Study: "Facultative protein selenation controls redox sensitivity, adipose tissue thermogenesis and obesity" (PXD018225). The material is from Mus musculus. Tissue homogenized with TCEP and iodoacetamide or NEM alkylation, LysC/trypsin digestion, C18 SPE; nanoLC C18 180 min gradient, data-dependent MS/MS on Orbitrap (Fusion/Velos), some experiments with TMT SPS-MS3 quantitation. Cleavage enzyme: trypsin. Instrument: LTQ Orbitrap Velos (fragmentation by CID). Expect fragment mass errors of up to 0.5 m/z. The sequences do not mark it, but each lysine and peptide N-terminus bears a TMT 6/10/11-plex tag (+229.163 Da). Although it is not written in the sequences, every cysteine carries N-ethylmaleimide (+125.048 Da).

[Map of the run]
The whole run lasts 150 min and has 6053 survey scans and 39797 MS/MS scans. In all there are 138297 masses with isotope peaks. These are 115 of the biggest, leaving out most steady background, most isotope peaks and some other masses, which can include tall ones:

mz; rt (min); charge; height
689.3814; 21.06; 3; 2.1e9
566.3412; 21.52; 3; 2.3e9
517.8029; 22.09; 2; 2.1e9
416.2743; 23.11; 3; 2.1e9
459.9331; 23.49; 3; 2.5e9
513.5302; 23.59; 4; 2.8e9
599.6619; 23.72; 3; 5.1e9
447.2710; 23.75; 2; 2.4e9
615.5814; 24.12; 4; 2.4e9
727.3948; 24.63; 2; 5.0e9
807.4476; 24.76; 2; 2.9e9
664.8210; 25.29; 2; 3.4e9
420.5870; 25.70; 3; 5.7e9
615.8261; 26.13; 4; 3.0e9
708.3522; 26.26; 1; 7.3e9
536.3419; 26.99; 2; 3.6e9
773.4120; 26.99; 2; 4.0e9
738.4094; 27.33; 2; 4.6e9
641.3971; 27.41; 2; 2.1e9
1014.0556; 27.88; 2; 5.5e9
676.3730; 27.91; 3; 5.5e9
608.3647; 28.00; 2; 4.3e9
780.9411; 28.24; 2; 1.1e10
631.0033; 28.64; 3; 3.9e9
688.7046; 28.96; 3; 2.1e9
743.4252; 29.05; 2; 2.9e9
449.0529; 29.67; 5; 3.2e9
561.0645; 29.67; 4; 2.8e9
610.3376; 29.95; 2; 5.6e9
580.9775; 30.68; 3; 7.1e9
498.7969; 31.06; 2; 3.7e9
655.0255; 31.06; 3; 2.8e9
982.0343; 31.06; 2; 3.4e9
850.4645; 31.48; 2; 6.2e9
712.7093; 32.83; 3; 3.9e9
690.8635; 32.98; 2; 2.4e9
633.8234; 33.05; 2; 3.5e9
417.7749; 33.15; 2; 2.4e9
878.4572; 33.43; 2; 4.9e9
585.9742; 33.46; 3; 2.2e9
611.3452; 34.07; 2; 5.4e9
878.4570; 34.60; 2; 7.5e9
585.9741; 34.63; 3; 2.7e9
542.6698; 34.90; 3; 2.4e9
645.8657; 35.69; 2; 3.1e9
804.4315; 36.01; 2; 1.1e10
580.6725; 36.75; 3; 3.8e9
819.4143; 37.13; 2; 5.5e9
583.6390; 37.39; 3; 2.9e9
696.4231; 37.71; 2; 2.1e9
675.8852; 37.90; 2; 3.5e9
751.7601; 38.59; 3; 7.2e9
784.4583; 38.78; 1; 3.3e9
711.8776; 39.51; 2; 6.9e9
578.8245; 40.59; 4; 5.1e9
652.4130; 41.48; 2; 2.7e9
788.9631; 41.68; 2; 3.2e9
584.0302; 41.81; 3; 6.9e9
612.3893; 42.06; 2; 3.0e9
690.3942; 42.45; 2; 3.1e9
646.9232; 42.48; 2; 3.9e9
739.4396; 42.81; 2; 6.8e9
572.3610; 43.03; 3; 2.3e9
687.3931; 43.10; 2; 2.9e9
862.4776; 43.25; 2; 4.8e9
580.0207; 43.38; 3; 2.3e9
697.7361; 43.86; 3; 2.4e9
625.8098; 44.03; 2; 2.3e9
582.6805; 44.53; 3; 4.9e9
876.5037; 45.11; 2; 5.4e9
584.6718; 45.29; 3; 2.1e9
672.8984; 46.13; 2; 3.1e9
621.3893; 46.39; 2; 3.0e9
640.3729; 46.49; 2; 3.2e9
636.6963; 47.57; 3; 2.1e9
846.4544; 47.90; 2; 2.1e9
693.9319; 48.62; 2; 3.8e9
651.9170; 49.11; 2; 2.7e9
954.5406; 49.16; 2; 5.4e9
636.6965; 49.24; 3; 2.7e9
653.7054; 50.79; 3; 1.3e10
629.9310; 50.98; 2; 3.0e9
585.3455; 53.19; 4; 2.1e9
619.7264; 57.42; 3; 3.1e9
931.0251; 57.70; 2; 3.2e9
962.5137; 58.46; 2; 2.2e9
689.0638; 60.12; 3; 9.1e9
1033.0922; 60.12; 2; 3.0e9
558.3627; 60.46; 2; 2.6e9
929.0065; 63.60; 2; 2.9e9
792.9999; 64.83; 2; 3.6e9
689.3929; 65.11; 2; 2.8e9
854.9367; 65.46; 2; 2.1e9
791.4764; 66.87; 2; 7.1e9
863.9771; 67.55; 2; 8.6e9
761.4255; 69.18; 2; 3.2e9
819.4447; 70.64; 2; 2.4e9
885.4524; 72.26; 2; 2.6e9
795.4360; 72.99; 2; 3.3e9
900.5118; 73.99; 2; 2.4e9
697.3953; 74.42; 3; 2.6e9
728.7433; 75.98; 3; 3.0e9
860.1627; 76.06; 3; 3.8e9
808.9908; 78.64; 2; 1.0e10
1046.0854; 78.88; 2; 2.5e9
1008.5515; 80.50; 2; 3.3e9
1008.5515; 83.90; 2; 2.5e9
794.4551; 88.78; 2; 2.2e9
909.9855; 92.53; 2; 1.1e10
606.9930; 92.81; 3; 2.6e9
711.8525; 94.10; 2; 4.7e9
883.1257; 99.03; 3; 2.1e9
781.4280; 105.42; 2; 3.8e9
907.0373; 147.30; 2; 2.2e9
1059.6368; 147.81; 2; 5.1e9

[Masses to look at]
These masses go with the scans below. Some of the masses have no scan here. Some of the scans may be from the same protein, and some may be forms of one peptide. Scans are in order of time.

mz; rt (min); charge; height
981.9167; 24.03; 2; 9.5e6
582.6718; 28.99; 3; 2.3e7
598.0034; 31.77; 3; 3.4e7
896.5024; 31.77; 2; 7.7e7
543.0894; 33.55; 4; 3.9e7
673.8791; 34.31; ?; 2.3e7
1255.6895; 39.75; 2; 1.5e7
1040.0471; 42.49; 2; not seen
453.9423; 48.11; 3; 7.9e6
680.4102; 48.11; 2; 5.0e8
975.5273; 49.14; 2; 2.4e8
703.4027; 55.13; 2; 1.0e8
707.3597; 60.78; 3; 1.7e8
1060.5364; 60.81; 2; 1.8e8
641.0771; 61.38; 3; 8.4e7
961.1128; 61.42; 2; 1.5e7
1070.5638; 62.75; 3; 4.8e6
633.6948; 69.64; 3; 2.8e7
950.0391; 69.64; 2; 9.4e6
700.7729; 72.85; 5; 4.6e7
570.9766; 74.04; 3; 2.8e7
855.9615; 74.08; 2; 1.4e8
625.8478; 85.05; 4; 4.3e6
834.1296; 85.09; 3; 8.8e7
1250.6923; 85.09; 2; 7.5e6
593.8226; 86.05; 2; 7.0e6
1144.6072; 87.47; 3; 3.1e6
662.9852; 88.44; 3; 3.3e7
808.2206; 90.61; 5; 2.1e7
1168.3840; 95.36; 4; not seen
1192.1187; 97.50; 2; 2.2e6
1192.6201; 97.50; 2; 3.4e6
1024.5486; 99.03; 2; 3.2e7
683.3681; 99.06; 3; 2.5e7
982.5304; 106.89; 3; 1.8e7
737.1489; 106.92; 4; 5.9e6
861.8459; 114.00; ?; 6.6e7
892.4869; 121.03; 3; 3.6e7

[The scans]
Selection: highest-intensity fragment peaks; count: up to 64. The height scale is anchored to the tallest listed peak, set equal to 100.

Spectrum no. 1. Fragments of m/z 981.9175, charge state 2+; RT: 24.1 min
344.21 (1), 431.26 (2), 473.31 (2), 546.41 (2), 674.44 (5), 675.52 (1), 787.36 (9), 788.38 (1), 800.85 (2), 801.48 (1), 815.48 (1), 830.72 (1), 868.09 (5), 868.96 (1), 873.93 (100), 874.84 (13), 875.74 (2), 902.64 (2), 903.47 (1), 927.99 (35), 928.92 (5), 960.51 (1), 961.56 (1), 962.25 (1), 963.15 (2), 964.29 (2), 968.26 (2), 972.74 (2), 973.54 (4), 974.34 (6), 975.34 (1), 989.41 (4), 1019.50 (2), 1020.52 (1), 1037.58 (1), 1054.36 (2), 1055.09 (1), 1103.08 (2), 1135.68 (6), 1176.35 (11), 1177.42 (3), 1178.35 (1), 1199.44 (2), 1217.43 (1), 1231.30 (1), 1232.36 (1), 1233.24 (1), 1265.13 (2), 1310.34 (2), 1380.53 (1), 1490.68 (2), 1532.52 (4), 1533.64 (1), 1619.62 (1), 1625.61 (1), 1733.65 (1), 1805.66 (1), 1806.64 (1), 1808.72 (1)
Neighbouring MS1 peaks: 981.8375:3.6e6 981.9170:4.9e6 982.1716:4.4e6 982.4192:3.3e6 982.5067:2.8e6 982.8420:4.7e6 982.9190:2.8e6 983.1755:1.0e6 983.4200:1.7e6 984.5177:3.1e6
Matched peaks:
mz,ion
787.36,b6+
788.38,b6+ M+1
974.34,y6+
975.34,y6+ M+1
989.41,b8+
1176.35,y8+
1177.42,y8+ M+1
1217.43,b9+
1380.53,b10+
1532.52,y12+
1533.64,y12+ M+1
1625.61,b12+
Sequence: NSPSGDSDCYMNYR
Confidence: 0.99
Source protein: Leucine-rich repeat-containing protein 25 (Lrrc25, Q8K1T1)

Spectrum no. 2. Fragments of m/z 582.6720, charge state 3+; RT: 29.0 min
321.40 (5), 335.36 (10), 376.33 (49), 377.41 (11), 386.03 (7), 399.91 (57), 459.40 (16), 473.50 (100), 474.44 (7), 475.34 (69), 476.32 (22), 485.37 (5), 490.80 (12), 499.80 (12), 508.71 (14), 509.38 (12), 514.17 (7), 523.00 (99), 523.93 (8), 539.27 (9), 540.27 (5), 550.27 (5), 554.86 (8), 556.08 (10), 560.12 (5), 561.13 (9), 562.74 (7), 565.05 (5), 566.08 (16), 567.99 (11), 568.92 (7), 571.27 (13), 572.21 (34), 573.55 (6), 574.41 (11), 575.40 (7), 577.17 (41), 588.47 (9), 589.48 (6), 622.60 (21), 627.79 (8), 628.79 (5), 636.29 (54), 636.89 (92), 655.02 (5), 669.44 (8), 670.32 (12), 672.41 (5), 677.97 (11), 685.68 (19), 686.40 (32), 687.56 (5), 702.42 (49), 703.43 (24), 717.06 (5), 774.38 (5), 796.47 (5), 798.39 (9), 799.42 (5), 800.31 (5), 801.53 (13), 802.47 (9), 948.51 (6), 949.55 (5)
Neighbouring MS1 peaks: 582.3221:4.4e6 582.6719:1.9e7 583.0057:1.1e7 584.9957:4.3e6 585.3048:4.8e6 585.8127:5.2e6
Matched peaks:
mz,ion
335.36,b4++
376.33,y1+
377.41,y1+ M+1
399.91,b5++
473.50,b6++
475.34,y2+
476.32,y2+ M+1
523.00,b7++
539.27,y7++
588.47,y3+
636.29,b9++
669.44,b4+
702.42,y4+
703.43,y4+ M+1
798.39,b5+
799.42,b5+ M+1
801.53,y5+
802.47,y5+ M+1
948.51,y6+
949.55,y6+ M+1
Sequence: SNTHEFVNLVK
Confidence: 0.90
Source protein: Vacuolar protein sorting-associated protein 26A (Vps26a, P40336)

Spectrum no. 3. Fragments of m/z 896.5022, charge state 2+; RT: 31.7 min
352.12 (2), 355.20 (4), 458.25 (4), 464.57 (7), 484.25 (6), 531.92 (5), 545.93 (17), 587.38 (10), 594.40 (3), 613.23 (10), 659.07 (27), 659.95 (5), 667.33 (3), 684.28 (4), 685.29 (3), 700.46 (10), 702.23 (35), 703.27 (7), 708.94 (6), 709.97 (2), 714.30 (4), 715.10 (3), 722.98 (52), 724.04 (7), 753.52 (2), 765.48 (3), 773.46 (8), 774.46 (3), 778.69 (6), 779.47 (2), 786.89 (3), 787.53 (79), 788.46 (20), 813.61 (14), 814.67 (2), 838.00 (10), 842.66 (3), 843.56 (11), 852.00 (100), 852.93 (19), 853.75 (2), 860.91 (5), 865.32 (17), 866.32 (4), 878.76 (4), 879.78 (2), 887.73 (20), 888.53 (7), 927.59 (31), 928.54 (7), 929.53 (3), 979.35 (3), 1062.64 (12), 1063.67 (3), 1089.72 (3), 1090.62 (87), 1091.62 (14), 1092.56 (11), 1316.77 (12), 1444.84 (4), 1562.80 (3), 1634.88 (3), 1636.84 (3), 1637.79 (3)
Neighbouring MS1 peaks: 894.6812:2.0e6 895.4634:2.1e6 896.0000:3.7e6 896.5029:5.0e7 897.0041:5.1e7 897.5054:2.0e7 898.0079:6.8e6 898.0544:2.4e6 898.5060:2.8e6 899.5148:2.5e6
Matched peaks:
mz,ion
545.93,b5++
587.38,b1+
659.07,b7++
684.28,y6-H2O+
700.46,b2+
702.23,y6+
703.27,y6+ M+1
722.98,b8++
787.53,b9++
813.61,b3+
814.67,b3+ M+1
852.00,b10++
865.32,y7+
866.32,y7+ M+1
887.73,parent-H2O++
927.59,b4+
928.54,b4+ M+1
979.35,y8+
1062.64,a5+
1090.62,b5+
1091.62,b5+ M+1
1316.77,b7+
1444.84,b8+
Sequence: KILNYPEQEEA
Confidence: 0.99
Source protein: E3 ubiquitin-protein ligase MARCHF5 (Marchf5, Q3KNM2)

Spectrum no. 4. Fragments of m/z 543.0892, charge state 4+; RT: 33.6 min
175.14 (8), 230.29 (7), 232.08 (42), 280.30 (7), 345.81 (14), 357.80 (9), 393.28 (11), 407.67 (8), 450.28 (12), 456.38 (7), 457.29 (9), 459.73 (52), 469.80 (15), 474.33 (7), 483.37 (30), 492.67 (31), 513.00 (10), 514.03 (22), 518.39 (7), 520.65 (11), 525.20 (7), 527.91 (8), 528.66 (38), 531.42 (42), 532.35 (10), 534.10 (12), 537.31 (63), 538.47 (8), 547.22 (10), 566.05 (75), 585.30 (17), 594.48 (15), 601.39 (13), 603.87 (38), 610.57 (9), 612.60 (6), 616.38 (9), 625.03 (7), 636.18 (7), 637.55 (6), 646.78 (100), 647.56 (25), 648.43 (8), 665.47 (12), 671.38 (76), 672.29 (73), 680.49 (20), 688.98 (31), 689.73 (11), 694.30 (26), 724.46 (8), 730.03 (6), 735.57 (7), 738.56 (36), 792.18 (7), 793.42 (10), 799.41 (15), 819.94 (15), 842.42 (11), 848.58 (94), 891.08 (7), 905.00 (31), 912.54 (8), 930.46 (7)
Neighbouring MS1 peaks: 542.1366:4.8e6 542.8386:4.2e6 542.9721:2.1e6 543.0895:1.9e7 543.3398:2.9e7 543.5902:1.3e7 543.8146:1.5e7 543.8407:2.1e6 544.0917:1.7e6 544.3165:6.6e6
Matched peaks: no ion series assigned
Sequence: no confident match

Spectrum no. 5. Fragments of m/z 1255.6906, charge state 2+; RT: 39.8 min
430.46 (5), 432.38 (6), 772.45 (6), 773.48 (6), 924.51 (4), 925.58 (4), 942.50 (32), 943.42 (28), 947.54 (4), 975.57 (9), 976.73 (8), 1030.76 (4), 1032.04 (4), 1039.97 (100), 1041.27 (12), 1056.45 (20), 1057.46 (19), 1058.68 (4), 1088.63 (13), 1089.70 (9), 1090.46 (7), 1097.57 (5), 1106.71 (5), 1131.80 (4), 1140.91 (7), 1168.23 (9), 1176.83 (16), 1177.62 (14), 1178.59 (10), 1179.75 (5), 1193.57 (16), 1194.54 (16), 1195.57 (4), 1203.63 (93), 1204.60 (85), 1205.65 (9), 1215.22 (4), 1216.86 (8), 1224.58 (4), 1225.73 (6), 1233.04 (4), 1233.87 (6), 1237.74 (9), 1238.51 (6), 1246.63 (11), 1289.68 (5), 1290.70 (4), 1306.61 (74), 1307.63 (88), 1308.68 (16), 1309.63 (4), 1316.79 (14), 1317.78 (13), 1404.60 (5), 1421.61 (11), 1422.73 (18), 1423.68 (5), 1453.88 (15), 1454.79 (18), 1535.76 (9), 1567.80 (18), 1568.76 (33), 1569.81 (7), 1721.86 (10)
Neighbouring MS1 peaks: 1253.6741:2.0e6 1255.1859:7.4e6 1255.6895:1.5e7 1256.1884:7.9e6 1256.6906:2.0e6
Matched peaks:
mz,ion
432.38,b2+
772.45,b3-NH3+
924.51,y9-H2O+
942.50,y9+
947.54,a4+
975.57,b4+
1039.97,y16++
1041.27,b14++
1057.46,y10+
1088.63,b5+
1089.70,b5+ M+1
1097.57,y17++
1194.54,y11+
1195.57,y11+ M+1
1203.63,b6+
1204.60,b6+ M+1
1246.63,parent-H2O++
1289.68,y12-H2O+
1307.63,y12+
1308.68,y12+ M+1
1316.79,b7+
1317.78,b7+ M+1
1404.60,y13-H2O+
1422.73,y13+
1423.68,y13+ M+1
1453.88,b8+
1535.76,y14+
1568.76,b9+
1569.81,b9+ M+1
1721.86,y15+
Sequence: SDKWIDIHN[+0.9840]PATNEVVGR
Confidence: 0.60
Also possible: SDKWIDIHNPATN[+0.9840]EVVGR [0.25]; SDKWIDIHNPATNEVVGR at M+1 [0.05]
The 1 Da shift has two readings: isotope or deamidation.
Source protein: Methylmalonate-semialdehyde/malonate-semialdehyde dehydrogenase [acylating], mitochondrial (Aldh6a1, Q9EQ20)

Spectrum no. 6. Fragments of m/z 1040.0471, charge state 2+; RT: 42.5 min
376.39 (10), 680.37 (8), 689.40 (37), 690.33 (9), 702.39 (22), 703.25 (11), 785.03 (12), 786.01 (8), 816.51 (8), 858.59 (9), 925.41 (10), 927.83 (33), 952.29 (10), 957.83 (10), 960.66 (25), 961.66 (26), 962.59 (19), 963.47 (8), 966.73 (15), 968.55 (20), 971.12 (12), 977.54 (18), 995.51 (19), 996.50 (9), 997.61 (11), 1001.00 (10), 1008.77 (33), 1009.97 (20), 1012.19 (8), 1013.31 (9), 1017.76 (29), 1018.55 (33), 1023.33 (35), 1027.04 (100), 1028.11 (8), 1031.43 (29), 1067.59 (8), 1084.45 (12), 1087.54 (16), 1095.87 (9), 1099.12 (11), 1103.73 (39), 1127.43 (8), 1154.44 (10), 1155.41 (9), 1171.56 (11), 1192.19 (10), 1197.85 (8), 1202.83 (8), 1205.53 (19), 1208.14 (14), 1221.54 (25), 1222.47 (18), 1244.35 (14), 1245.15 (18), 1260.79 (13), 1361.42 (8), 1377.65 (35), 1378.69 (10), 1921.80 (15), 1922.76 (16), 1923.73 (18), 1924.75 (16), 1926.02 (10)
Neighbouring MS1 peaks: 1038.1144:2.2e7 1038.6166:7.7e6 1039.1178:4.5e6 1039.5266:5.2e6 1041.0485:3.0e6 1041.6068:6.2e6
Matched peaks:
mz,ion
376.39,y1+
689.40,y8++
702.39,b4+
703.25,b4+ M+1
858.59,b5+
977.54,y5-H2O+
995.51,y5+
996.50,y5+ M+1
1067.59,b7-NH3+
1084.45,b7+
1197.85,b8+
1221.54,y7+
1222.47,y7+ M+1
1377.65,y8+
1378.69,y8+ M+1
Sequence: TQQDRPEICFMK
Confidence: 0.90
Source protein: Calcium-transporting ATPase type 2C member 1 (Atp2c1, Q80XR2)

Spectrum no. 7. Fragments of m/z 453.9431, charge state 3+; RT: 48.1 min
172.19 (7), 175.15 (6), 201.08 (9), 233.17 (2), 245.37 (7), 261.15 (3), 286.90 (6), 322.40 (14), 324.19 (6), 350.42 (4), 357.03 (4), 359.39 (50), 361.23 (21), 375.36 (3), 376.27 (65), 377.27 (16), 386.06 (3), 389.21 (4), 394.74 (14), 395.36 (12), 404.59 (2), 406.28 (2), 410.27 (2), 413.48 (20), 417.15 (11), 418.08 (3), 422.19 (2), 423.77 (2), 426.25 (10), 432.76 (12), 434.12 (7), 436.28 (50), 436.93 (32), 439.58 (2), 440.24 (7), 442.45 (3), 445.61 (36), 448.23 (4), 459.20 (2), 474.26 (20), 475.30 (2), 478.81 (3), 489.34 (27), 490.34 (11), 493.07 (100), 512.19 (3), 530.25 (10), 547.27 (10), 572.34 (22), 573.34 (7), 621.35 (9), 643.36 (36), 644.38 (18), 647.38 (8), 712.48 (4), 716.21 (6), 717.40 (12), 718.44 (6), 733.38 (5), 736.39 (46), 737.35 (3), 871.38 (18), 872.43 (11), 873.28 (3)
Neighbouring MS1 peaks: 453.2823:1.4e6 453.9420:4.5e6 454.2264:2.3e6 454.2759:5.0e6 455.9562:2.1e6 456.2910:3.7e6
Matched peaks:
mz,ion
322.40,b5++
359.39,y3++
376.27,y1+
377.27,y1+ M+1
394.74,y4++
436.28,b6++
459.20,b3+
489.34,y2+
490.34,y2+ M+1
493.07,b7++
530.25,y7++
572.34,b4+
573.34,b4+ M+1
643.36,b5+
644.38,b5+ M+1
717.40,y3+
718.44,y3+ M+1
871.38,b6+
872.43,b6+ M+1
Sequence: ASALACLK
Confidence: 0.99
Source protein: Dihydrolipoyllysine-residue acetyltransferase component of pyruvate dehydrogenase complex, mitochondrial (Dlat, Q8BMF4)

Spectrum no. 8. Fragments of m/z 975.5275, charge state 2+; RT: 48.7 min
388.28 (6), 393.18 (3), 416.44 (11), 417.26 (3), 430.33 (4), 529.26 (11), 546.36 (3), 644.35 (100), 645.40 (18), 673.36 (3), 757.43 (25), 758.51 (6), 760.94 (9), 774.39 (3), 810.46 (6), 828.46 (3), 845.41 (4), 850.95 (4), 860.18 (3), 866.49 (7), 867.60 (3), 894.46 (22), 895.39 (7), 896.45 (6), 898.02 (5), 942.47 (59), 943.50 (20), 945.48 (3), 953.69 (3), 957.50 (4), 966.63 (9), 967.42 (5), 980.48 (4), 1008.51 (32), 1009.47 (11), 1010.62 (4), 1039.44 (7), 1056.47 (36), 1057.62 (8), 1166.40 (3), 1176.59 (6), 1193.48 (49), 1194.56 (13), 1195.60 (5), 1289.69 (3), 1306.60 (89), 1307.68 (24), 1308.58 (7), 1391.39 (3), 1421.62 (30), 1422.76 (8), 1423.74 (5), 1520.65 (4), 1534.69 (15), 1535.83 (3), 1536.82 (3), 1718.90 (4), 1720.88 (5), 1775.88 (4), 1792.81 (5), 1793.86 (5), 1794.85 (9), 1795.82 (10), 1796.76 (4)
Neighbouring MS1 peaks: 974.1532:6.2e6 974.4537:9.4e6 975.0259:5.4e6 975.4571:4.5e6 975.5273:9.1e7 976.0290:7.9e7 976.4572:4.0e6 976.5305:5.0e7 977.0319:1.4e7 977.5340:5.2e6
Matched peaks:
mz,ion
388.28,a1+
430.33,y4+
529.26,b2+
644.35,b3+
645.40,b3+ M+1
673.36,y6+
757.43,b4+
758.51,b4+ M+1
760.94,b11++
774.39,y7+
828.46,y8-NH3+
845.41,y8+
866.49,a5+
894.46,b5+
895.39,b5+ M+1
942.47,y9+
943.50,y9+ M+1
966.63,parent-H2O++
980.48,a6+
1008.51,b6+
1009.47,b6+ M+1
1039.44,y10-NH3+
1056.47,y10+
1057.62,y10+ M+1
1176.59,b8+
1193.48,y11+
1194.56,y11+ M+1
1289.69,y12-NH3+
1306.60,y12+
1307.68,y12+ M+1
1421.62,y13+
1422.76,y13+ M+1
1520.65,b11+
1534.69,y14+
1535.83,y14+ M+1
1718.90,b13+
1775.88,b14+
Sequence: WIDIHNPATNEVVGR
Confidence: 0.99
Source protein: Methylmalonate-semialdehyde/malonate-semialdehyde dehydrogenase [acylating], mitochondrial (Aldh6a1, Q9EQ20)

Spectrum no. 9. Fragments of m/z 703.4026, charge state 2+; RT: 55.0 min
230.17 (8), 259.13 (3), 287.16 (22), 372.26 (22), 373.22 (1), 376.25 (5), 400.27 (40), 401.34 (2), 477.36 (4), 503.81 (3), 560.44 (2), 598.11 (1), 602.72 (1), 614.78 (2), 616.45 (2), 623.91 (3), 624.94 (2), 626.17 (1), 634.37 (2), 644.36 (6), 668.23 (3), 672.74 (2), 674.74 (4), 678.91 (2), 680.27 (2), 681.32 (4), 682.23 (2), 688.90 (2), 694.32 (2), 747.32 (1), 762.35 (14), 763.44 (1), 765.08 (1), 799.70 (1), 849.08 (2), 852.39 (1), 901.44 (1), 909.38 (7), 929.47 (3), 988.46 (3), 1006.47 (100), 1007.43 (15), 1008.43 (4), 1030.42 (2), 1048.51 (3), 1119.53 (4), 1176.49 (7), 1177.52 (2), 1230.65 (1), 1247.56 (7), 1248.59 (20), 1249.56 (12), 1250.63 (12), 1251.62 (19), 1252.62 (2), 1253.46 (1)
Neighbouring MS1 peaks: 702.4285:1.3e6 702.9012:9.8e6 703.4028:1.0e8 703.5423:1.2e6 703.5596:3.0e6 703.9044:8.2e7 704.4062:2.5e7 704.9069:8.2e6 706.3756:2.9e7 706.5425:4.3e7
Matched peaks:
mz,ion
259.13,a1+
287.16,b1+
372.26,a2+
376.25,y1+
400.27,b2+
401.34,b2+ M+1
477.36,y2+
503.81,y6++
560.44,y7++
644.36,b4+
762.35,y4+
763.44,y4+ M+1
909.38,y5+
929.47,b6+
988.46,y6-H2O+
1006.47,y6+
1007.43,y6+ M+1
1119.53,y7+
Sequence: GLPFGCTK
Confidence: 0.99
Source protein: Heterogeneous nuclear ribonucleoprotein F (Hnrnpf, Q9Z2X1)

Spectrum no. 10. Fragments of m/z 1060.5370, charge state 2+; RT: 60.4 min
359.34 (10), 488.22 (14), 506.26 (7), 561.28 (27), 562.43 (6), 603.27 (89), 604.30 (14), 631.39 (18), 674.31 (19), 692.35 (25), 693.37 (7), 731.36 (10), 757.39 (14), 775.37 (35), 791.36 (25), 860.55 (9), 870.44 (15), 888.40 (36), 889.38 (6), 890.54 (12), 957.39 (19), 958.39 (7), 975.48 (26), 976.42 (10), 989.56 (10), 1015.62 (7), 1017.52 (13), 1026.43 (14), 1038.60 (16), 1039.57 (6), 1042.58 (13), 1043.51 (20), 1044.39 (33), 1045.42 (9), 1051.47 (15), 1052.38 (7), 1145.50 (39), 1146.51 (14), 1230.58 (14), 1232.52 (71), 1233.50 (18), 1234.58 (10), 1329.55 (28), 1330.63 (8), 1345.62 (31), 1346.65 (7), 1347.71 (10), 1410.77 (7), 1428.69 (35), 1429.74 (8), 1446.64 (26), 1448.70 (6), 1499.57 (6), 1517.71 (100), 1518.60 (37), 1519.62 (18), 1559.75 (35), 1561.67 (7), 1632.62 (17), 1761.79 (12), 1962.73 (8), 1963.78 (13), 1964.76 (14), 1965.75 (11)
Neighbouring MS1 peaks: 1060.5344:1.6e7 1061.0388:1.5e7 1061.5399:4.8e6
Matched peaks:
mz,ion
359.34,b1+
488.22,b2+
561.28,y5+
562.43,y5+ M+1
603.27,b3+
604.30,b3+ M+1
674.31,b4+
692.35,y6+
693.37,y6+ M+1
757.39,b5-H2O+
775.37,b5+
791.36,y7+
860.55,a6+
870.44,b6-H2O+
888.40,b6+
889.38,b6+ M+1
890.54,y8+
957.39,b7-H2O+
975.48,b7+
976.42,b7+ M+1
1044.39,b8-H2O+
1045.42,b8-H2O+ M+1
1051.47,parent-H2O++
1145.50,y11+
1146.51,y11+ M+1
1230.58,b10+
1232.52,y12+
1233.50,y12+ M+1
1329.55,b11+
1330.63,b11+ M+1
1345.62,y13+
1346.65,y13+ M+1
1410.77,b12-H2O+
1428.69,b12+
1446.64,y14+
1517.71,y15+
1518.60,y15+ M+1
1559.75,b13+
1632.62,y16+
1761.79,y17+
Sequence: EEDATLSSPAVVMPTMGR
Confidence: 0.99
Source protein: Methylmalonate-semialdehyde/malonate-semialdehyde dehydrogenase [acylating], mitochondrial (Aldh6a1, Q9EQ20)

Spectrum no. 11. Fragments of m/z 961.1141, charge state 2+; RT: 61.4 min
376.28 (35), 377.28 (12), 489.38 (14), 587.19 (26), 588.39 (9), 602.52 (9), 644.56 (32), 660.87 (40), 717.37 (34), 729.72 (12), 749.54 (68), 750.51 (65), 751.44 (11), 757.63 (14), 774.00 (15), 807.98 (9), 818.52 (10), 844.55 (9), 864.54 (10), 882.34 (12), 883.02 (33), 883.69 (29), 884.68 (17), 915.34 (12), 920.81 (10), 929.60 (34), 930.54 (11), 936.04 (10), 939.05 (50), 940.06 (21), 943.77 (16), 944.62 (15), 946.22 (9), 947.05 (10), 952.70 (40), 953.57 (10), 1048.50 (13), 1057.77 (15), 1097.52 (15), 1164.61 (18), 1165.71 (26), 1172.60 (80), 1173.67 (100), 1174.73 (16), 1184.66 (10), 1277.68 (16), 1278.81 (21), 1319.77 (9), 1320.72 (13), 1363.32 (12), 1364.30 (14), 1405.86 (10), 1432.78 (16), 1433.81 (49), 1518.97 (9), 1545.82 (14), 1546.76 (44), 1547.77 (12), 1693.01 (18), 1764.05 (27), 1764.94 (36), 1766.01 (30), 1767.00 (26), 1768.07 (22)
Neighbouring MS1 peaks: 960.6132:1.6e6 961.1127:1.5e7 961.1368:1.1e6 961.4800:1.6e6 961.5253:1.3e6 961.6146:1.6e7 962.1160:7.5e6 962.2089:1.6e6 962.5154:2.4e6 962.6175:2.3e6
Matched peaks:
mz,ion
376.28,y1+
377.28,y1+ M+1
489.38,y2+
602.52,y3+
644.56,b2+
660.87,b8++
729.72,a3+
749.54,y4+
757.63,b3+
844.55,b4+
864.54,y5+
943.77,b5+
1057.77,b6+
1164.61,y8+
1172.60,b7+
1277.68,y9+
1319.77,b8+
1432.78,b9+
1545.82,b10+
Sequence: GKISVNDFIIK
Confidence: 0.99
Source protein: Dihydrolipoyllysine-residue acetyltransferase component of pyruvate dehydrogenase complex, mitochondrial (Dlat, Q8BMF4)

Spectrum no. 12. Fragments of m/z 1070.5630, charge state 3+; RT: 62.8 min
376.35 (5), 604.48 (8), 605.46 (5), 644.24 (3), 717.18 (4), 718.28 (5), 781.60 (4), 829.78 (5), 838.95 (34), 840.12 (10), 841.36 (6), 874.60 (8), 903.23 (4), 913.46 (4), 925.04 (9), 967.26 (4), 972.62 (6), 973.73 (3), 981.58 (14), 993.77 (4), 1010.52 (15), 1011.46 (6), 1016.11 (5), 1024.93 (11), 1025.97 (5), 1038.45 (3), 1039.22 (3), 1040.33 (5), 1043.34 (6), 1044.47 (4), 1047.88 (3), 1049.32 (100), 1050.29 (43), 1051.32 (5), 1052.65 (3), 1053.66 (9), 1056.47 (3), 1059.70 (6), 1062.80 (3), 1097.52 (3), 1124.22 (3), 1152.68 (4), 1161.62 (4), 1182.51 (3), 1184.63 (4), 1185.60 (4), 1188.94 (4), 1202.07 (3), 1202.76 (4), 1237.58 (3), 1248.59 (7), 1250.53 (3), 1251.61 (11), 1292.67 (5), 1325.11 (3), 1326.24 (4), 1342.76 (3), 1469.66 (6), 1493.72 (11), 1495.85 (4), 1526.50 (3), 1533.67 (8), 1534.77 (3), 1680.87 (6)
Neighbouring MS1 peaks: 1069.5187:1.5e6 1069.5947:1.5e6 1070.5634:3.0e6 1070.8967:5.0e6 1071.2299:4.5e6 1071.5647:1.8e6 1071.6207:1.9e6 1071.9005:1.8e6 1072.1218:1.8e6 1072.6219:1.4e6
Matched peaks:
mz,ion
781.60,b9++
838.95,b10++
874.60,b11++
925.04,b12++
981.58,b13++
1024.93,b14++
1056.47,y10-H2O+
1152.68,b17++
1161.62,y11+
1202.07,b18++
1248.59,y12+
1251.61,b19++
1533.67,y15+
1534.77,y15+ M+1
Sequence: TITSQWKEEDATLSSPAVVM[+15.9949]PTMGR
Confidence: 0.75
Also possible: TITSQWKEEDATLSSPAVVMPTM[+15.9949]GR [0.15]
Positional isomers that this scan does not fully resolve.
Source protein: Methylmalonate-semialdehyde/malonate-semialdehyde dehydrogenase [acylating], mitochondrial (Aldh6a1, Q9EQ20)

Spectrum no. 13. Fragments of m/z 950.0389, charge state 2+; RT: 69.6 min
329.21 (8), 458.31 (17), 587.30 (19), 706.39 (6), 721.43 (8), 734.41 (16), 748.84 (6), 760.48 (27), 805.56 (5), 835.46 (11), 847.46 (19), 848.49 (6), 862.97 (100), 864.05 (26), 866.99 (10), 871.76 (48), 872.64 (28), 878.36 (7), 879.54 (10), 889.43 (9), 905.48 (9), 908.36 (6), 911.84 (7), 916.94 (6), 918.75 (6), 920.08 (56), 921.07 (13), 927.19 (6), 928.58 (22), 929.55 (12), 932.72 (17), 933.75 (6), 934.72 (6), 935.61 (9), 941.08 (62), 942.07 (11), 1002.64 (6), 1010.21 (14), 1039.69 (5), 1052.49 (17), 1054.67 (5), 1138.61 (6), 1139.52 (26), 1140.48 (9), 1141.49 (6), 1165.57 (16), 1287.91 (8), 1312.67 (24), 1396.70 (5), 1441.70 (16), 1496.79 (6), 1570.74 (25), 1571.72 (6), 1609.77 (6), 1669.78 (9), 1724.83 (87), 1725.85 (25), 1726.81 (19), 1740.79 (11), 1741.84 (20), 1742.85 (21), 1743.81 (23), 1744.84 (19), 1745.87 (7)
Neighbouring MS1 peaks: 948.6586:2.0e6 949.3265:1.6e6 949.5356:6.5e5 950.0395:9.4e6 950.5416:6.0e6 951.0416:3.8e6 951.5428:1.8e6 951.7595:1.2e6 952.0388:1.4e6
Matched peaks:
mz,ion
329.21,b1+
458.31,b2+
587.30,b3+
706.39,a4+
721.43,y9++
734.41,b4+
748.84,b8++
760.48,y4+
805.56,b9++
847.46,b5+
848.49,b5+ M+1
862.97,b10++
889.43,y5+
941.08,parent-H2O++
1052.49,y6+
1139.52,b7+
1140.48,b7+ M+1
1165.57,y7+
1312.67,y8+
1441.70,y9+
1496.79,b8+
1570.74,y10+
1571.72,y10+ M+1
1609.77,b9+
1724.83,b10+
1725.85,b10+ M+1
Sequence: VEEFLYEKLDR
Confidence: 0.99
Source protein: Endophilin-B2 (Sh3glb2, Q8R3V5)

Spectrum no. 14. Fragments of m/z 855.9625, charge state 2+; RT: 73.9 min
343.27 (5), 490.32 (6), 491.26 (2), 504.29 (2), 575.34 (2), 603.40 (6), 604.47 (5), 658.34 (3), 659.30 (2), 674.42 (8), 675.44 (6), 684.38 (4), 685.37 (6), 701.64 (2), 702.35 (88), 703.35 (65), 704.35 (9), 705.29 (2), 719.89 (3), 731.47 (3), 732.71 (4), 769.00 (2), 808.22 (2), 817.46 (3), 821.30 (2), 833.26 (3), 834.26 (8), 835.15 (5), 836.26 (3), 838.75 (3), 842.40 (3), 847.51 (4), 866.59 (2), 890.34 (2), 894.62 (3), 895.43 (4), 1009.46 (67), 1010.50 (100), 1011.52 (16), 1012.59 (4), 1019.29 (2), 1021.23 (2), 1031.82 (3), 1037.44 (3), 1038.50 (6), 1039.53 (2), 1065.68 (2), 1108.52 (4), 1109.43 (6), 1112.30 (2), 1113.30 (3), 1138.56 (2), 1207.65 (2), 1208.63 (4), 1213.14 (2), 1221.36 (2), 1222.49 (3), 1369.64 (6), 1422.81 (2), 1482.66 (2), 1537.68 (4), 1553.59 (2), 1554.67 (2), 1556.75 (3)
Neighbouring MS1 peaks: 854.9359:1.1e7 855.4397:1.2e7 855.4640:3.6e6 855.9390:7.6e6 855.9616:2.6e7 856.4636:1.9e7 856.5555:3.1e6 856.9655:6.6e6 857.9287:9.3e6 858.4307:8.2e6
Matched peaks:
mz,ion
343.27,b1+
490.32,b2+
491.26,b2+ M+1
504.29,y4+
575.34,a3+
603.40,b3+
674.42,b4+
684.38,y6-H2O+
685.37,y6-NH3+
702.35,y6+
731.47,b5+
817.46,y7+
894.62,b6+
1009.46,b7+
1037.44,y9+
1108.52,y10+
1207.65,b9+
Sequence: LFLAGYDPTPTMR
Confidence: 0.99
Source protein: Vacuolar protein sorting-associated protein 26A (Vps26a, P40336)

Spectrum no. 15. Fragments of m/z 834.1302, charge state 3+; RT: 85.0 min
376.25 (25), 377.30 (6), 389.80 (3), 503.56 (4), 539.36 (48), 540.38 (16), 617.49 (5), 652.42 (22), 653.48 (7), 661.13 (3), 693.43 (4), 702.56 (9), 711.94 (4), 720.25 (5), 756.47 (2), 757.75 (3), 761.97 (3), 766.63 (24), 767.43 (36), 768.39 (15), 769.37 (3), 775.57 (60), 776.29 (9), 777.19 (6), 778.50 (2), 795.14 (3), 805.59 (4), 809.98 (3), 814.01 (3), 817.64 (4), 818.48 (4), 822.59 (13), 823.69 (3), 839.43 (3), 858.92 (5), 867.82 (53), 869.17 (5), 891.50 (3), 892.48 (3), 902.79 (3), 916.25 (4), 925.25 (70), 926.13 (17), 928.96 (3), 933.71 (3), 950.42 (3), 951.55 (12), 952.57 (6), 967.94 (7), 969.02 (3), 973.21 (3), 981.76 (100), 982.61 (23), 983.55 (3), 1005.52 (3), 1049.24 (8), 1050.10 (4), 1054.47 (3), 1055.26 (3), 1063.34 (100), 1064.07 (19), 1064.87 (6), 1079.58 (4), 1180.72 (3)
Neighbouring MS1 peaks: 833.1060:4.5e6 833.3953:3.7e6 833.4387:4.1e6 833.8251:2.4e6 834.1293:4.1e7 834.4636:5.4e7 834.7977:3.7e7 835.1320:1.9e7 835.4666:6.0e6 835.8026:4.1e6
Matched peaks:
mz,ion
376.25,y1+
377.30,y1+ M+1
539.36,y2+
540.38,y2+ M+1
617.49,b8++
652.42,y3+
653.48,y3+ M+1
702.56,b10-H2O++
766.63,b11-H2O++
767.43,y4+
768.39,y4+ M+1
775.57,b11++
778.50,b5+
805.59,y11++
867.82,b13++
891.50,b6+
925.25,b14++
951.55,y6+
952.57,y6+ M+1
981.76,b15++
1005.52,b7+
1063.34,b16++
1180.72,y8+
Sequence: IHNLALNCSTQLADLYK
Confidence: 0.99
Source protein: SEC24 homolog D, COPII coat complex component (Sec24d, Q6NXL1)

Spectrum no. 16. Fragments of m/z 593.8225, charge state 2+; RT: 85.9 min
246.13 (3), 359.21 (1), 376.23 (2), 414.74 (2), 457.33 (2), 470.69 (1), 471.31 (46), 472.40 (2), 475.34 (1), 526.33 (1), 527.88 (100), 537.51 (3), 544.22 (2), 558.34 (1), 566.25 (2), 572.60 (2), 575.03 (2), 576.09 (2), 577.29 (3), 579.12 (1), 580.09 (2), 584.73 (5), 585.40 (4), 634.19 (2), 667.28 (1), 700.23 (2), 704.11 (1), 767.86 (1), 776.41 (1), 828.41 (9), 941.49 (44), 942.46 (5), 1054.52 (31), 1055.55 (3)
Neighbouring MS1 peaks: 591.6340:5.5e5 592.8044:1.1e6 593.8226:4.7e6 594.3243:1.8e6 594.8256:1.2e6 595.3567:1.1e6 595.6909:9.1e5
Matched peaks:
mz,ion
246.13,y2+
584.73,parent-H2O++
828.41,y6+ or b4+
941.49,b5+
942.46,b5+ M+1
1054.52,b6+
1055.55,b6+ M+1
Sequence: EICQLLN
Confidence: 0.99
Source protein: SEC24 homolog D, COPII coat complex component (Sec24d, Q6NXL1)

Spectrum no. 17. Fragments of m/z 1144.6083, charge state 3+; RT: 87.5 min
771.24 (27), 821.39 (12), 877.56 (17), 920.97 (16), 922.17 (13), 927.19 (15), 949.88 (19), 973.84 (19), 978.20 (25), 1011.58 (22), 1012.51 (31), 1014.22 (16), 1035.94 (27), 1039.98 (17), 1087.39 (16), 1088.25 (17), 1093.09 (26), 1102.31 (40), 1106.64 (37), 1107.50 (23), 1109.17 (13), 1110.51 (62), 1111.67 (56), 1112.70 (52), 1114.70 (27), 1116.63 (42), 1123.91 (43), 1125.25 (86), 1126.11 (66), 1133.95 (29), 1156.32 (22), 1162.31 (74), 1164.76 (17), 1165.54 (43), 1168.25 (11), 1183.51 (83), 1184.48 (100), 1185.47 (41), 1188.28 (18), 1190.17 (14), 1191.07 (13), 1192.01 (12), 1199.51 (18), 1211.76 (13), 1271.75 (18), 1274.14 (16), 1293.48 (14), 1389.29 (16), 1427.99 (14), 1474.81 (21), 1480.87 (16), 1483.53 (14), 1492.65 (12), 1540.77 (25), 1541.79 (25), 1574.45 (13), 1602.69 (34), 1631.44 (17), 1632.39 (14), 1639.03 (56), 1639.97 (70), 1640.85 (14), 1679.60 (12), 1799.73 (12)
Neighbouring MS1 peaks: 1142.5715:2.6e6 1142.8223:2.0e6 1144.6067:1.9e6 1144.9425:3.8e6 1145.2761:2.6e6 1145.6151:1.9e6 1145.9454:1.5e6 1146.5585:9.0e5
Matched peaks:
mz,ion
877.56,y10++
920.97,y11++
1011.58,b7+
1110.51,b8+
1125.25,b17++
1164.76,b18-H2O++
1183.51,y7+
1540.77,y8+
1541.79,y8+ M+1
1639.97,y9+
1640.85,y9+ M+1
Sequence: GYENGNFVGPTIISNVKPSMTCYK
Confidence: 0.90
Source protein: Methylmalonate-semialdehyde/malonate-semialdehyde dehydrogenase [acylating], mitochondrial (Aldh6a1, Q9EQ20)

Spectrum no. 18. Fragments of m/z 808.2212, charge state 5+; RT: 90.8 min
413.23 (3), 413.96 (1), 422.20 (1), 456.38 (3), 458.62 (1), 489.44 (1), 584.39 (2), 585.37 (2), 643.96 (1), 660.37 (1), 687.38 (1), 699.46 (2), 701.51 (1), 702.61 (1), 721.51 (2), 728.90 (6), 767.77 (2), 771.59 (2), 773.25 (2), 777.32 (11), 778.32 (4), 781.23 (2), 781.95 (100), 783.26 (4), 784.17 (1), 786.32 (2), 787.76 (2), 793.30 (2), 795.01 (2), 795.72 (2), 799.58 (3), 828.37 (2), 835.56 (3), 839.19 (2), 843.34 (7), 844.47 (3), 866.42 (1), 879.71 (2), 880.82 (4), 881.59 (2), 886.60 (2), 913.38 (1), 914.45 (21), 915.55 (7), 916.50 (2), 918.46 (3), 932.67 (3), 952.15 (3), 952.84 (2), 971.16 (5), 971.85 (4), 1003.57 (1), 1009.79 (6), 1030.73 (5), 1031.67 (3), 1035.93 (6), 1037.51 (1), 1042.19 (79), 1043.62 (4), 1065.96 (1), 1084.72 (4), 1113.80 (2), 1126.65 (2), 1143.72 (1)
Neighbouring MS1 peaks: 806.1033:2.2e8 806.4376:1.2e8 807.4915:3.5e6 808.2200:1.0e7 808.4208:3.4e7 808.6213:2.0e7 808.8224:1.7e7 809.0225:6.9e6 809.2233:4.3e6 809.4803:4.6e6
Matched peaks:
mz,ion
456.38,b2+
584.39,b3+
699.46,b4+
843.34,b6+
844.47,b6+ M+1
914.45,b7+
915.55,b7+ M+1
1030.73,b18++
1042.19,y25+++
Sequence: LLQDSGAPDGTLNIIHGQHDAVNFICDHPDIK
Confidence: 0.99
Source protein: Methylmalonate-semialdehyde/malonate-semialdehyde dehydrogenase [acylating], mitochondrial (Aldh6a1, Q9EQ20)

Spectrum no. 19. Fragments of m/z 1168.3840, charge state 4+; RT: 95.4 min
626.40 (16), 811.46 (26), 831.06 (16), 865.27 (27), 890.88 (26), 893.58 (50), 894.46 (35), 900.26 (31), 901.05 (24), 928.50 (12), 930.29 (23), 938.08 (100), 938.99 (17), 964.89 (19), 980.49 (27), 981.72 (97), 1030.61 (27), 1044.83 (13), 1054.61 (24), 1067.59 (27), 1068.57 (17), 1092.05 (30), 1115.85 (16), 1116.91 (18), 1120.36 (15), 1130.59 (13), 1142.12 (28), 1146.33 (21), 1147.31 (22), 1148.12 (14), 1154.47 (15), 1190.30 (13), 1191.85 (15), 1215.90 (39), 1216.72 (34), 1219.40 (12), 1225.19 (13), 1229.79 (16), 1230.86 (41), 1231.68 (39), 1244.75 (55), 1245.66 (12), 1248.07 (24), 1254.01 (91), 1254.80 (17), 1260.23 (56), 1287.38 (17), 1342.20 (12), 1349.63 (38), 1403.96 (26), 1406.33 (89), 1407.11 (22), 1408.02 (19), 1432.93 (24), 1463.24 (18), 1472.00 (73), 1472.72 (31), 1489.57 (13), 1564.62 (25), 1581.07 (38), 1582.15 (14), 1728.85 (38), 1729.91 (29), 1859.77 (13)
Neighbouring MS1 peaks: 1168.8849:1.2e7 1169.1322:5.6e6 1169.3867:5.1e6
Matched peaks:
mz,ion
626.40,y3+
893.58,y6+
894.46,y6+ M+1
900.26,b18+++
938.08,b19+++
980.49,y7+
981.72,b20+++
1030.61,b12++
1067.59,y8+
1068.57,y8+ M+1
1092.05,y19++
1230.86,y9+
1231.68,y9+ M+1
1244.75,b16++
1260.23,b29+++
1349.63,b18++
1406.33,b19++
1472.00,b20++
1728.85,y15+
1729.91,y15+ M+1
1859.77,y16+
Sequence: KKLDDQSEDEALELEGPLIMPGSGSIYSSPGLYSK
Confidence: 0.90
Source protein: Fermitin family homolog 2 (Fermt2, Q8CIB5)

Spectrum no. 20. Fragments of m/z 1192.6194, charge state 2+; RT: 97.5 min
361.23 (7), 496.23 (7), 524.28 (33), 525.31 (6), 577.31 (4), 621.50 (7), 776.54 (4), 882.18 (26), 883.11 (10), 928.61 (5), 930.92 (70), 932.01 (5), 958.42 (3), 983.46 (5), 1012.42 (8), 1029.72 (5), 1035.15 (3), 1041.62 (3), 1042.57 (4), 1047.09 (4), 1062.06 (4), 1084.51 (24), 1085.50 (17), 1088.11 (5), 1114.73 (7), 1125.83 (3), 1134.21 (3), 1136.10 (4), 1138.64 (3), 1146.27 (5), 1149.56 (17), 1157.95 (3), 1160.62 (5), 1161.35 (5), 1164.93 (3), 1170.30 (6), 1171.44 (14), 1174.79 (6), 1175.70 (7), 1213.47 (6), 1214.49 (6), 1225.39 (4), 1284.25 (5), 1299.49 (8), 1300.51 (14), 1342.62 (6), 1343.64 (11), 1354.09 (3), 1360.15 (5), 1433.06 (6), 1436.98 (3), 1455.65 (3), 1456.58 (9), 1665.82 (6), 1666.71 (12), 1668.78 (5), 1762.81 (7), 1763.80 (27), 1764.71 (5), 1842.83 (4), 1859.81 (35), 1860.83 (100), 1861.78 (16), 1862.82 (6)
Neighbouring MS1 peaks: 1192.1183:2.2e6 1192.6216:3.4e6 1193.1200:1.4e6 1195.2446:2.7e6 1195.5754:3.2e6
Matched peaks:
mz,ion
361.23,b1+
496.23,a2+
524.28,b2+
525.31,b2+ M+1
621.50,b3+
882.18,y15++
928.61,b6+
930.92,y16++
1041.62,b7+
1084.51,y9+
1085.50,y9+ M+1
1213.47,y10+
1299.49,b9+
1342.62,y11+
1455.65,y12+
1665.82,y14+
1762.81,y15+
1842.83,y16-NH3+
1859.81,y16+
Sequence: MYPPPLIEEPTFNVSYTR at M+1
Confidence: 0.90
Source protein: WW domain binding protein VOPP1 (Vopp1, Q8R1C3)

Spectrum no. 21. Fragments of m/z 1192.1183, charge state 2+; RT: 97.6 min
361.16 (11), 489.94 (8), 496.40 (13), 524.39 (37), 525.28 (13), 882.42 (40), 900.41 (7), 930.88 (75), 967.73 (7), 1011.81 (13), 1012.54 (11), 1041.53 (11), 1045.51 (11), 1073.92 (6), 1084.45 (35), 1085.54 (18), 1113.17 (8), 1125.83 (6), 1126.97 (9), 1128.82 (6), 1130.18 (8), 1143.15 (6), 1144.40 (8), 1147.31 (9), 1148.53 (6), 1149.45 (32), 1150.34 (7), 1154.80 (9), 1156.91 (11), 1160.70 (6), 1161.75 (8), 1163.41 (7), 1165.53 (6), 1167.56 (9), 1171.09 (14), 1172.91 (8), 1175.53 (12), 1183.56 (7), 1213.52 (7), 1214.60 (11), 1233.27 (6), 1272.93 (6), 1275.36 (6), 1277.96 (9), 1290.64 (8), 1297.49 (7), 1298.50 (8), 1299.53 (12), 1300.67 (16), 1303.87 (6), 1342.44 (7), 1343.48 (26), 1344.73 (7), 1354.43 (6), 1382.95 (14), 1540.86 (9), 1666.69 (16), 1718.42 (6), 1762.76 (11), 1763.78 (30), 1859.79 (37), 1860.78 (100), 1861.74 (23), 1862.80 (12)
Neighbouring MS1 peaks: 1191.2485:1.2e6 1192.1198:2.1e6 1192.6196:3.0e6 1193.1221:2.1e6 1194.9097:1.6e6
Matched peaks:
mz,ion
361.16,b1+
496.40,a2+
524.39,b2+
525.28,b2+ M+1
882.42,y15++
900.41,a6+
930.88,y16++
1011.81,y17++
1041.53,b7+
1084.45,y9+
1085.54,y9+ M+1
1213.52,y10+
1299.53,b9+
1342.44,y11+
1762.76,y15+
1859.79,y16+
Sequence: MYPPPLIEEPTFNVSYTR
Confidence: 0.90
Source protein: WW domain binding protein VOPP1 (Vopp1, Q8R1C3)

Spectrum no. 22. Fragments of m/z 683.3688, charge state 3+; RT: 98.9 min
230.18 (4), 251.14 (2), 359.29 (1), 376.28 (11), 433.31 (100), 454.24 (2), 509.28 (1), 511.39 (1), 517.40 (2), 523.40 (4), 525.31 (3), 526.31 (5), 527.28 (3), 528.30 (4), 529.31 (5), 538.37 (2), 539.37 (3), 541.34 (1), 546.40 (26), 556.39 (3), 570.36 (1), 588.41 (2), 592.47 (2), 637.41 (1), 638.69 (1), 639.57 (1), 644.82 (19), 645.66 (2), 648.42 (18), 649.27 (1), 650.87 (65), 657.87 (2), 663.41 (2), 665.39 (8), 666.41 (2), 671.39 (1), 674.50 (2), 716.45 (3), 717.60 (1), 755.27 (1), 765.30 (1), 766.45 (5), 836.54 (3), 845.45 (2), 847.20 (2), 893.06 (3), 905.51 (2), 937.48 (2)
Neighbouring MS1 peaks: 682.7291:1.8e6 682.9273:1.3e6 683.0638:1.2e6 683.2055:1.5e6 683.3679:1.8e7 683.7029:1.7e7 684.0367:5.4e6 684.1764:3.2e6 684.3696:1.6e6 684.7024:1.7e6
Matched peaks:
mz,ion
517.40,y5+
523.40,y10++
539.37,b3+
650.87,parent-H3PO4+++
716.45,y7+
717.60,y7+ M+1
766.45,b12++
836.54,b6+
893.06,b15-H2O++
905.51,b7-H3PO4+
Sequence: VPLPSLS[+79.9663]PTMQAGTIAR
Confidence: 0.95
Source protein: Dihydrolipoyllysine-residue acetyltransferase component of pyruvate dehydrogenase complex, mitochondrial (Dlat, Q8BMF4)

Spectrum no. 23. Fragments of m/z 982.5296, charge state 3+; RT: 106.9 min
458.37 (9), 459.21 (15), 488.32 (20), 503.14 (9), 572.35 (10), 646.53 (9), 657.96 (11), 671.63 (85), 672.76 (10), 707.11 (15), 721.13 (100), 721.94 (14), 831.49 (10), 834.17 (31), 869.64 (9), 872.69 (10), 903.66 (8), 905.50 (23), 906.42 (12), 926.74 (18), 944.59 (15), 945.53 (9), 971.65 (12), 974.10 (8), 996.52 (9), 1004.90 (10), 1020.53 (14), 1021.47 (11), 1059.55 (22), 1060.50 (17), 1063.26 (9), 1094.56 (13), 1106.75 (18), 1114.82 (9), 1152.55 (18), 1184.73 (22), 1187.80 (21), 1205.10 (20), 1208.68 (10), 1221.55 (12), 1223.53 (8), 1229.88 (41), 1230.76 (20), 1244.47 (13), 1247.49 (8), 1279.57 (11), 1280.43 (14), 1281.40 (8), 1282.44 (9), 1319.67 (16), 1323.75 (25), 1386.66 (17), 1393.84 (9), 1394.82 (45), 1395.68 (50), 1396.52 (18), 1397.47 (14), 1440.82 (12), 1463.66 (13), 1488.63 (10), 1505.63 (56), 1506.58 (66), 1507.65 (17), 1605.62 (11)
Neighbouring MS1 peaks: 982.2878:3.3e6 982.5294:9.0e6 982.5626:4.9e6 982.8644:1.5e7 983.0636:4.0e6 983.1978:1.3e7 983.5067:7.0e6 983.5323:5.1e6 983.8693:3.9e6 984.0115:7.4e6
Compared with scan 7, this peptide measures about 1585.76 Da heavier. Recurring here: scan 7's b3+ and b4+. Shifted by that mass, divided by the ion's charge: that scan's y3++ to 1152.55 (y17++ here), y4++ to 1187.80 (y18++ here).
Matched peaks:
mz,ion
459.21,b3+
488.32,y4+
572.35,b4+
671.63,b8++
721.13,b9++
834.17,b11++
869.64,b12++
926.74,b13++
1094.56,y9+
1106.75,b16++
1152.55,y17++
1187.80,y18++
1208.68,y10+
1229.88,b18++
1244.47,y19++
1279.57,y11+ or y20++
1280.43,b19++
1386.66,b21++
1440.82,b9+
1505.63,y13+
1506.58,y13+ M+1
Sequence: ASALACLKVPEANSSWMDTVIR
Confidence: 0.99
Source protein: Dihydrolipoyllysine-residue acetyltransferase component of pyruvate dehydrogenase complex, mitochondrial (Dlat, Q8BMF4)

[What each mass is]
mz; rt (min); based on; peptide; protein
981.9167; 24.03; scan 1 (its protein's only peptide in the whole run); NSPSGDSDCYMNYR; Lrrc25 (rests on one peptide)
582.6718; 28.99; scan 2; SNTHEFVNLVK; Vps26a
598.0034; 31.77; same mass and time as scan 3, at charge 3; KILNYPEQEEA; Marchf5
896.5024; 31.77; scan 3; KILNYPEQEEA; Marchf5
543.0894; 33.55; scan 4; unassigned; -
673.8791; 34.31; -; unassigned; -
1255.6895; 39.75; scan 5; SDKWIDIHN[+0.9840]PATNEVVGR (uncertain); Aldh6a1
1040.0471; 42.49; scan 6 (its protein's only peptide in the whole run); TQQDRPEICFMK; Atp2c1 (rests on one peptide)
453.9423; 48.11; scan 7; ASALACLK; Dlat
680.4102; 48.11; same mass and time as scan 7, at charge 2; ASALACLK; Dlat
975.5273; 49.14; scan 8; WIDIHNPATNEVVGR; Aldh6a1
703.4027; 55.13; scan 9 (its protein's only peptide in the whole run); GLPFGCTK; Hnrnpf (rests on one peptide)
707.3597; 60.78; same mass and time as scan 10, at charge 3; EEDATLSSPAVVMPTMGR; Aldh6a1
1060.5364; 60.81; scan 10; EEDATLSSPAVVMPTMGR; Aldh6a1
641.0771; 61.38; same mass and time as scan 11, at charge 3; GKISVNDFIIK; Dlat
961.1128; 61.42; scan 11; GKISVNDFIIK; Dlat
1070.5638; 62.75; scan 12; TITSQWKEEDATLSSPAVVM[+15.9949]PTMGR (site uncertain); Aldh6a1
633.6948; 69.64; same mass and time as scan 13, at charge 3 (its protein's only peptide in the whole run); VEEFLYEKLDR; Sh3glb2 (rests on one peptide)
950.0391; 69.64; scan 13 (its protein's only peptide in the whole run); VEEFLYEKLDR; Sh3glb2 (rests on one peptide)
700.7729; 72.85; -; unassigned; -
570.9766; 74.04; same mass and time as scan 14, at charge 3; LFLAGYDPTPTMR; Vps26a
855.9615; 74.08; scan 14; LFLAGYDPTPTMR; Vps26a
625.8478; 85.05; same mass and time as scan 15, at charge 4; IHNLALNCSTQLADLYK; Sec24d
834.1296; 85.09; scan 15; IHNLALNCSTQLADLYK; Sec24d
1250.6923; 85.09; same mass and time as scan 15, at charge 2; IHNLALNCSTQLADLYK; Sec24d
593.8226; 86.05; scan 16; EICQLLN; Sec24d
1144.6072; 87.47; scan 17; GYENGNFVGPTIISNVKPSMTCYK; Aldh6a1
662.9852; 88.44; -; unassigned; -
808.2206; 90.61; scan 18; LLQDSGAPDGTLNIIHGQHDAVNFICDHPDIK; Aldh6a1
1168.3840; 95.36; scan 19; KKLDDQSEDEALELEGPLIMPGSGSIYSSPGLYSK; Fermt2
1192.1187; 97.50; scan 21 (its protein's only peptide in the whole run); MYPPPLIEEPTFNVSYTR; Vopp1 (rests on one peptide)
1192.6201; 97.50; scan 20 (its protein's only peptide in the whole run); MYPPPLIEEPTFNVSYTR at M+1; Vopp1 (rests on one peptide)
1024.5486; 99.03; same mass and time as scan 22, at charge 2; VPLPSLS[+79.9663]PTMQAGTIAR; Dlat
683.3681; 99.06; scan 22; VPLPSLS[+79.9663]PTMQAGTIAR; Dlat
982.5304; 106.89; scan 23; ASALACLKVPEANSSWMDTVIR; Dlat
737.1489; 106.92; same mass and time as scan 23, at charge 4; ASALACLKVPEANSSWMDTVIR; Dlat
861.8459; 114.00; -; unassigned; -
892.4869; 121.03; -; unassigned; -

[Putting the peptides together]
- Scans 2 and 14: 2 peptides of Vacuolar protein sorting-associated protein 26A (Vps26a, P40336). These scans cover residues 83-93 and 250-262 of its 327 residues.
- Scans 5, 8, 10, 12, 17 and 18: 6 peptides of Methylmalonate-semialdehyde/malonate-semialdehyde dehydrogenase [acylating], mitochondrial (Aldh6a1, Q9EQ20). These scans cover residues 53-70, 224-255, 392-415 and 511-535 of its 535 residues.
- Scans 7, 11, 22 and 23: 4 peptides of Dihydrolipoyllysine-residue acetyltransferase component of pyruvate dehydrogenase complex, mitochondrial (Dlat, Q8BMF4). These scans cover residues 93-109 and 467-499 of its 642 residues.
- Scans 15 and 16: 2 peptides of SEC24 homolog D, COPII coat complex component (Sec24d, Q6NXL1). These scans cover residues 762-778 and 1026-1032 of its 1032 residues.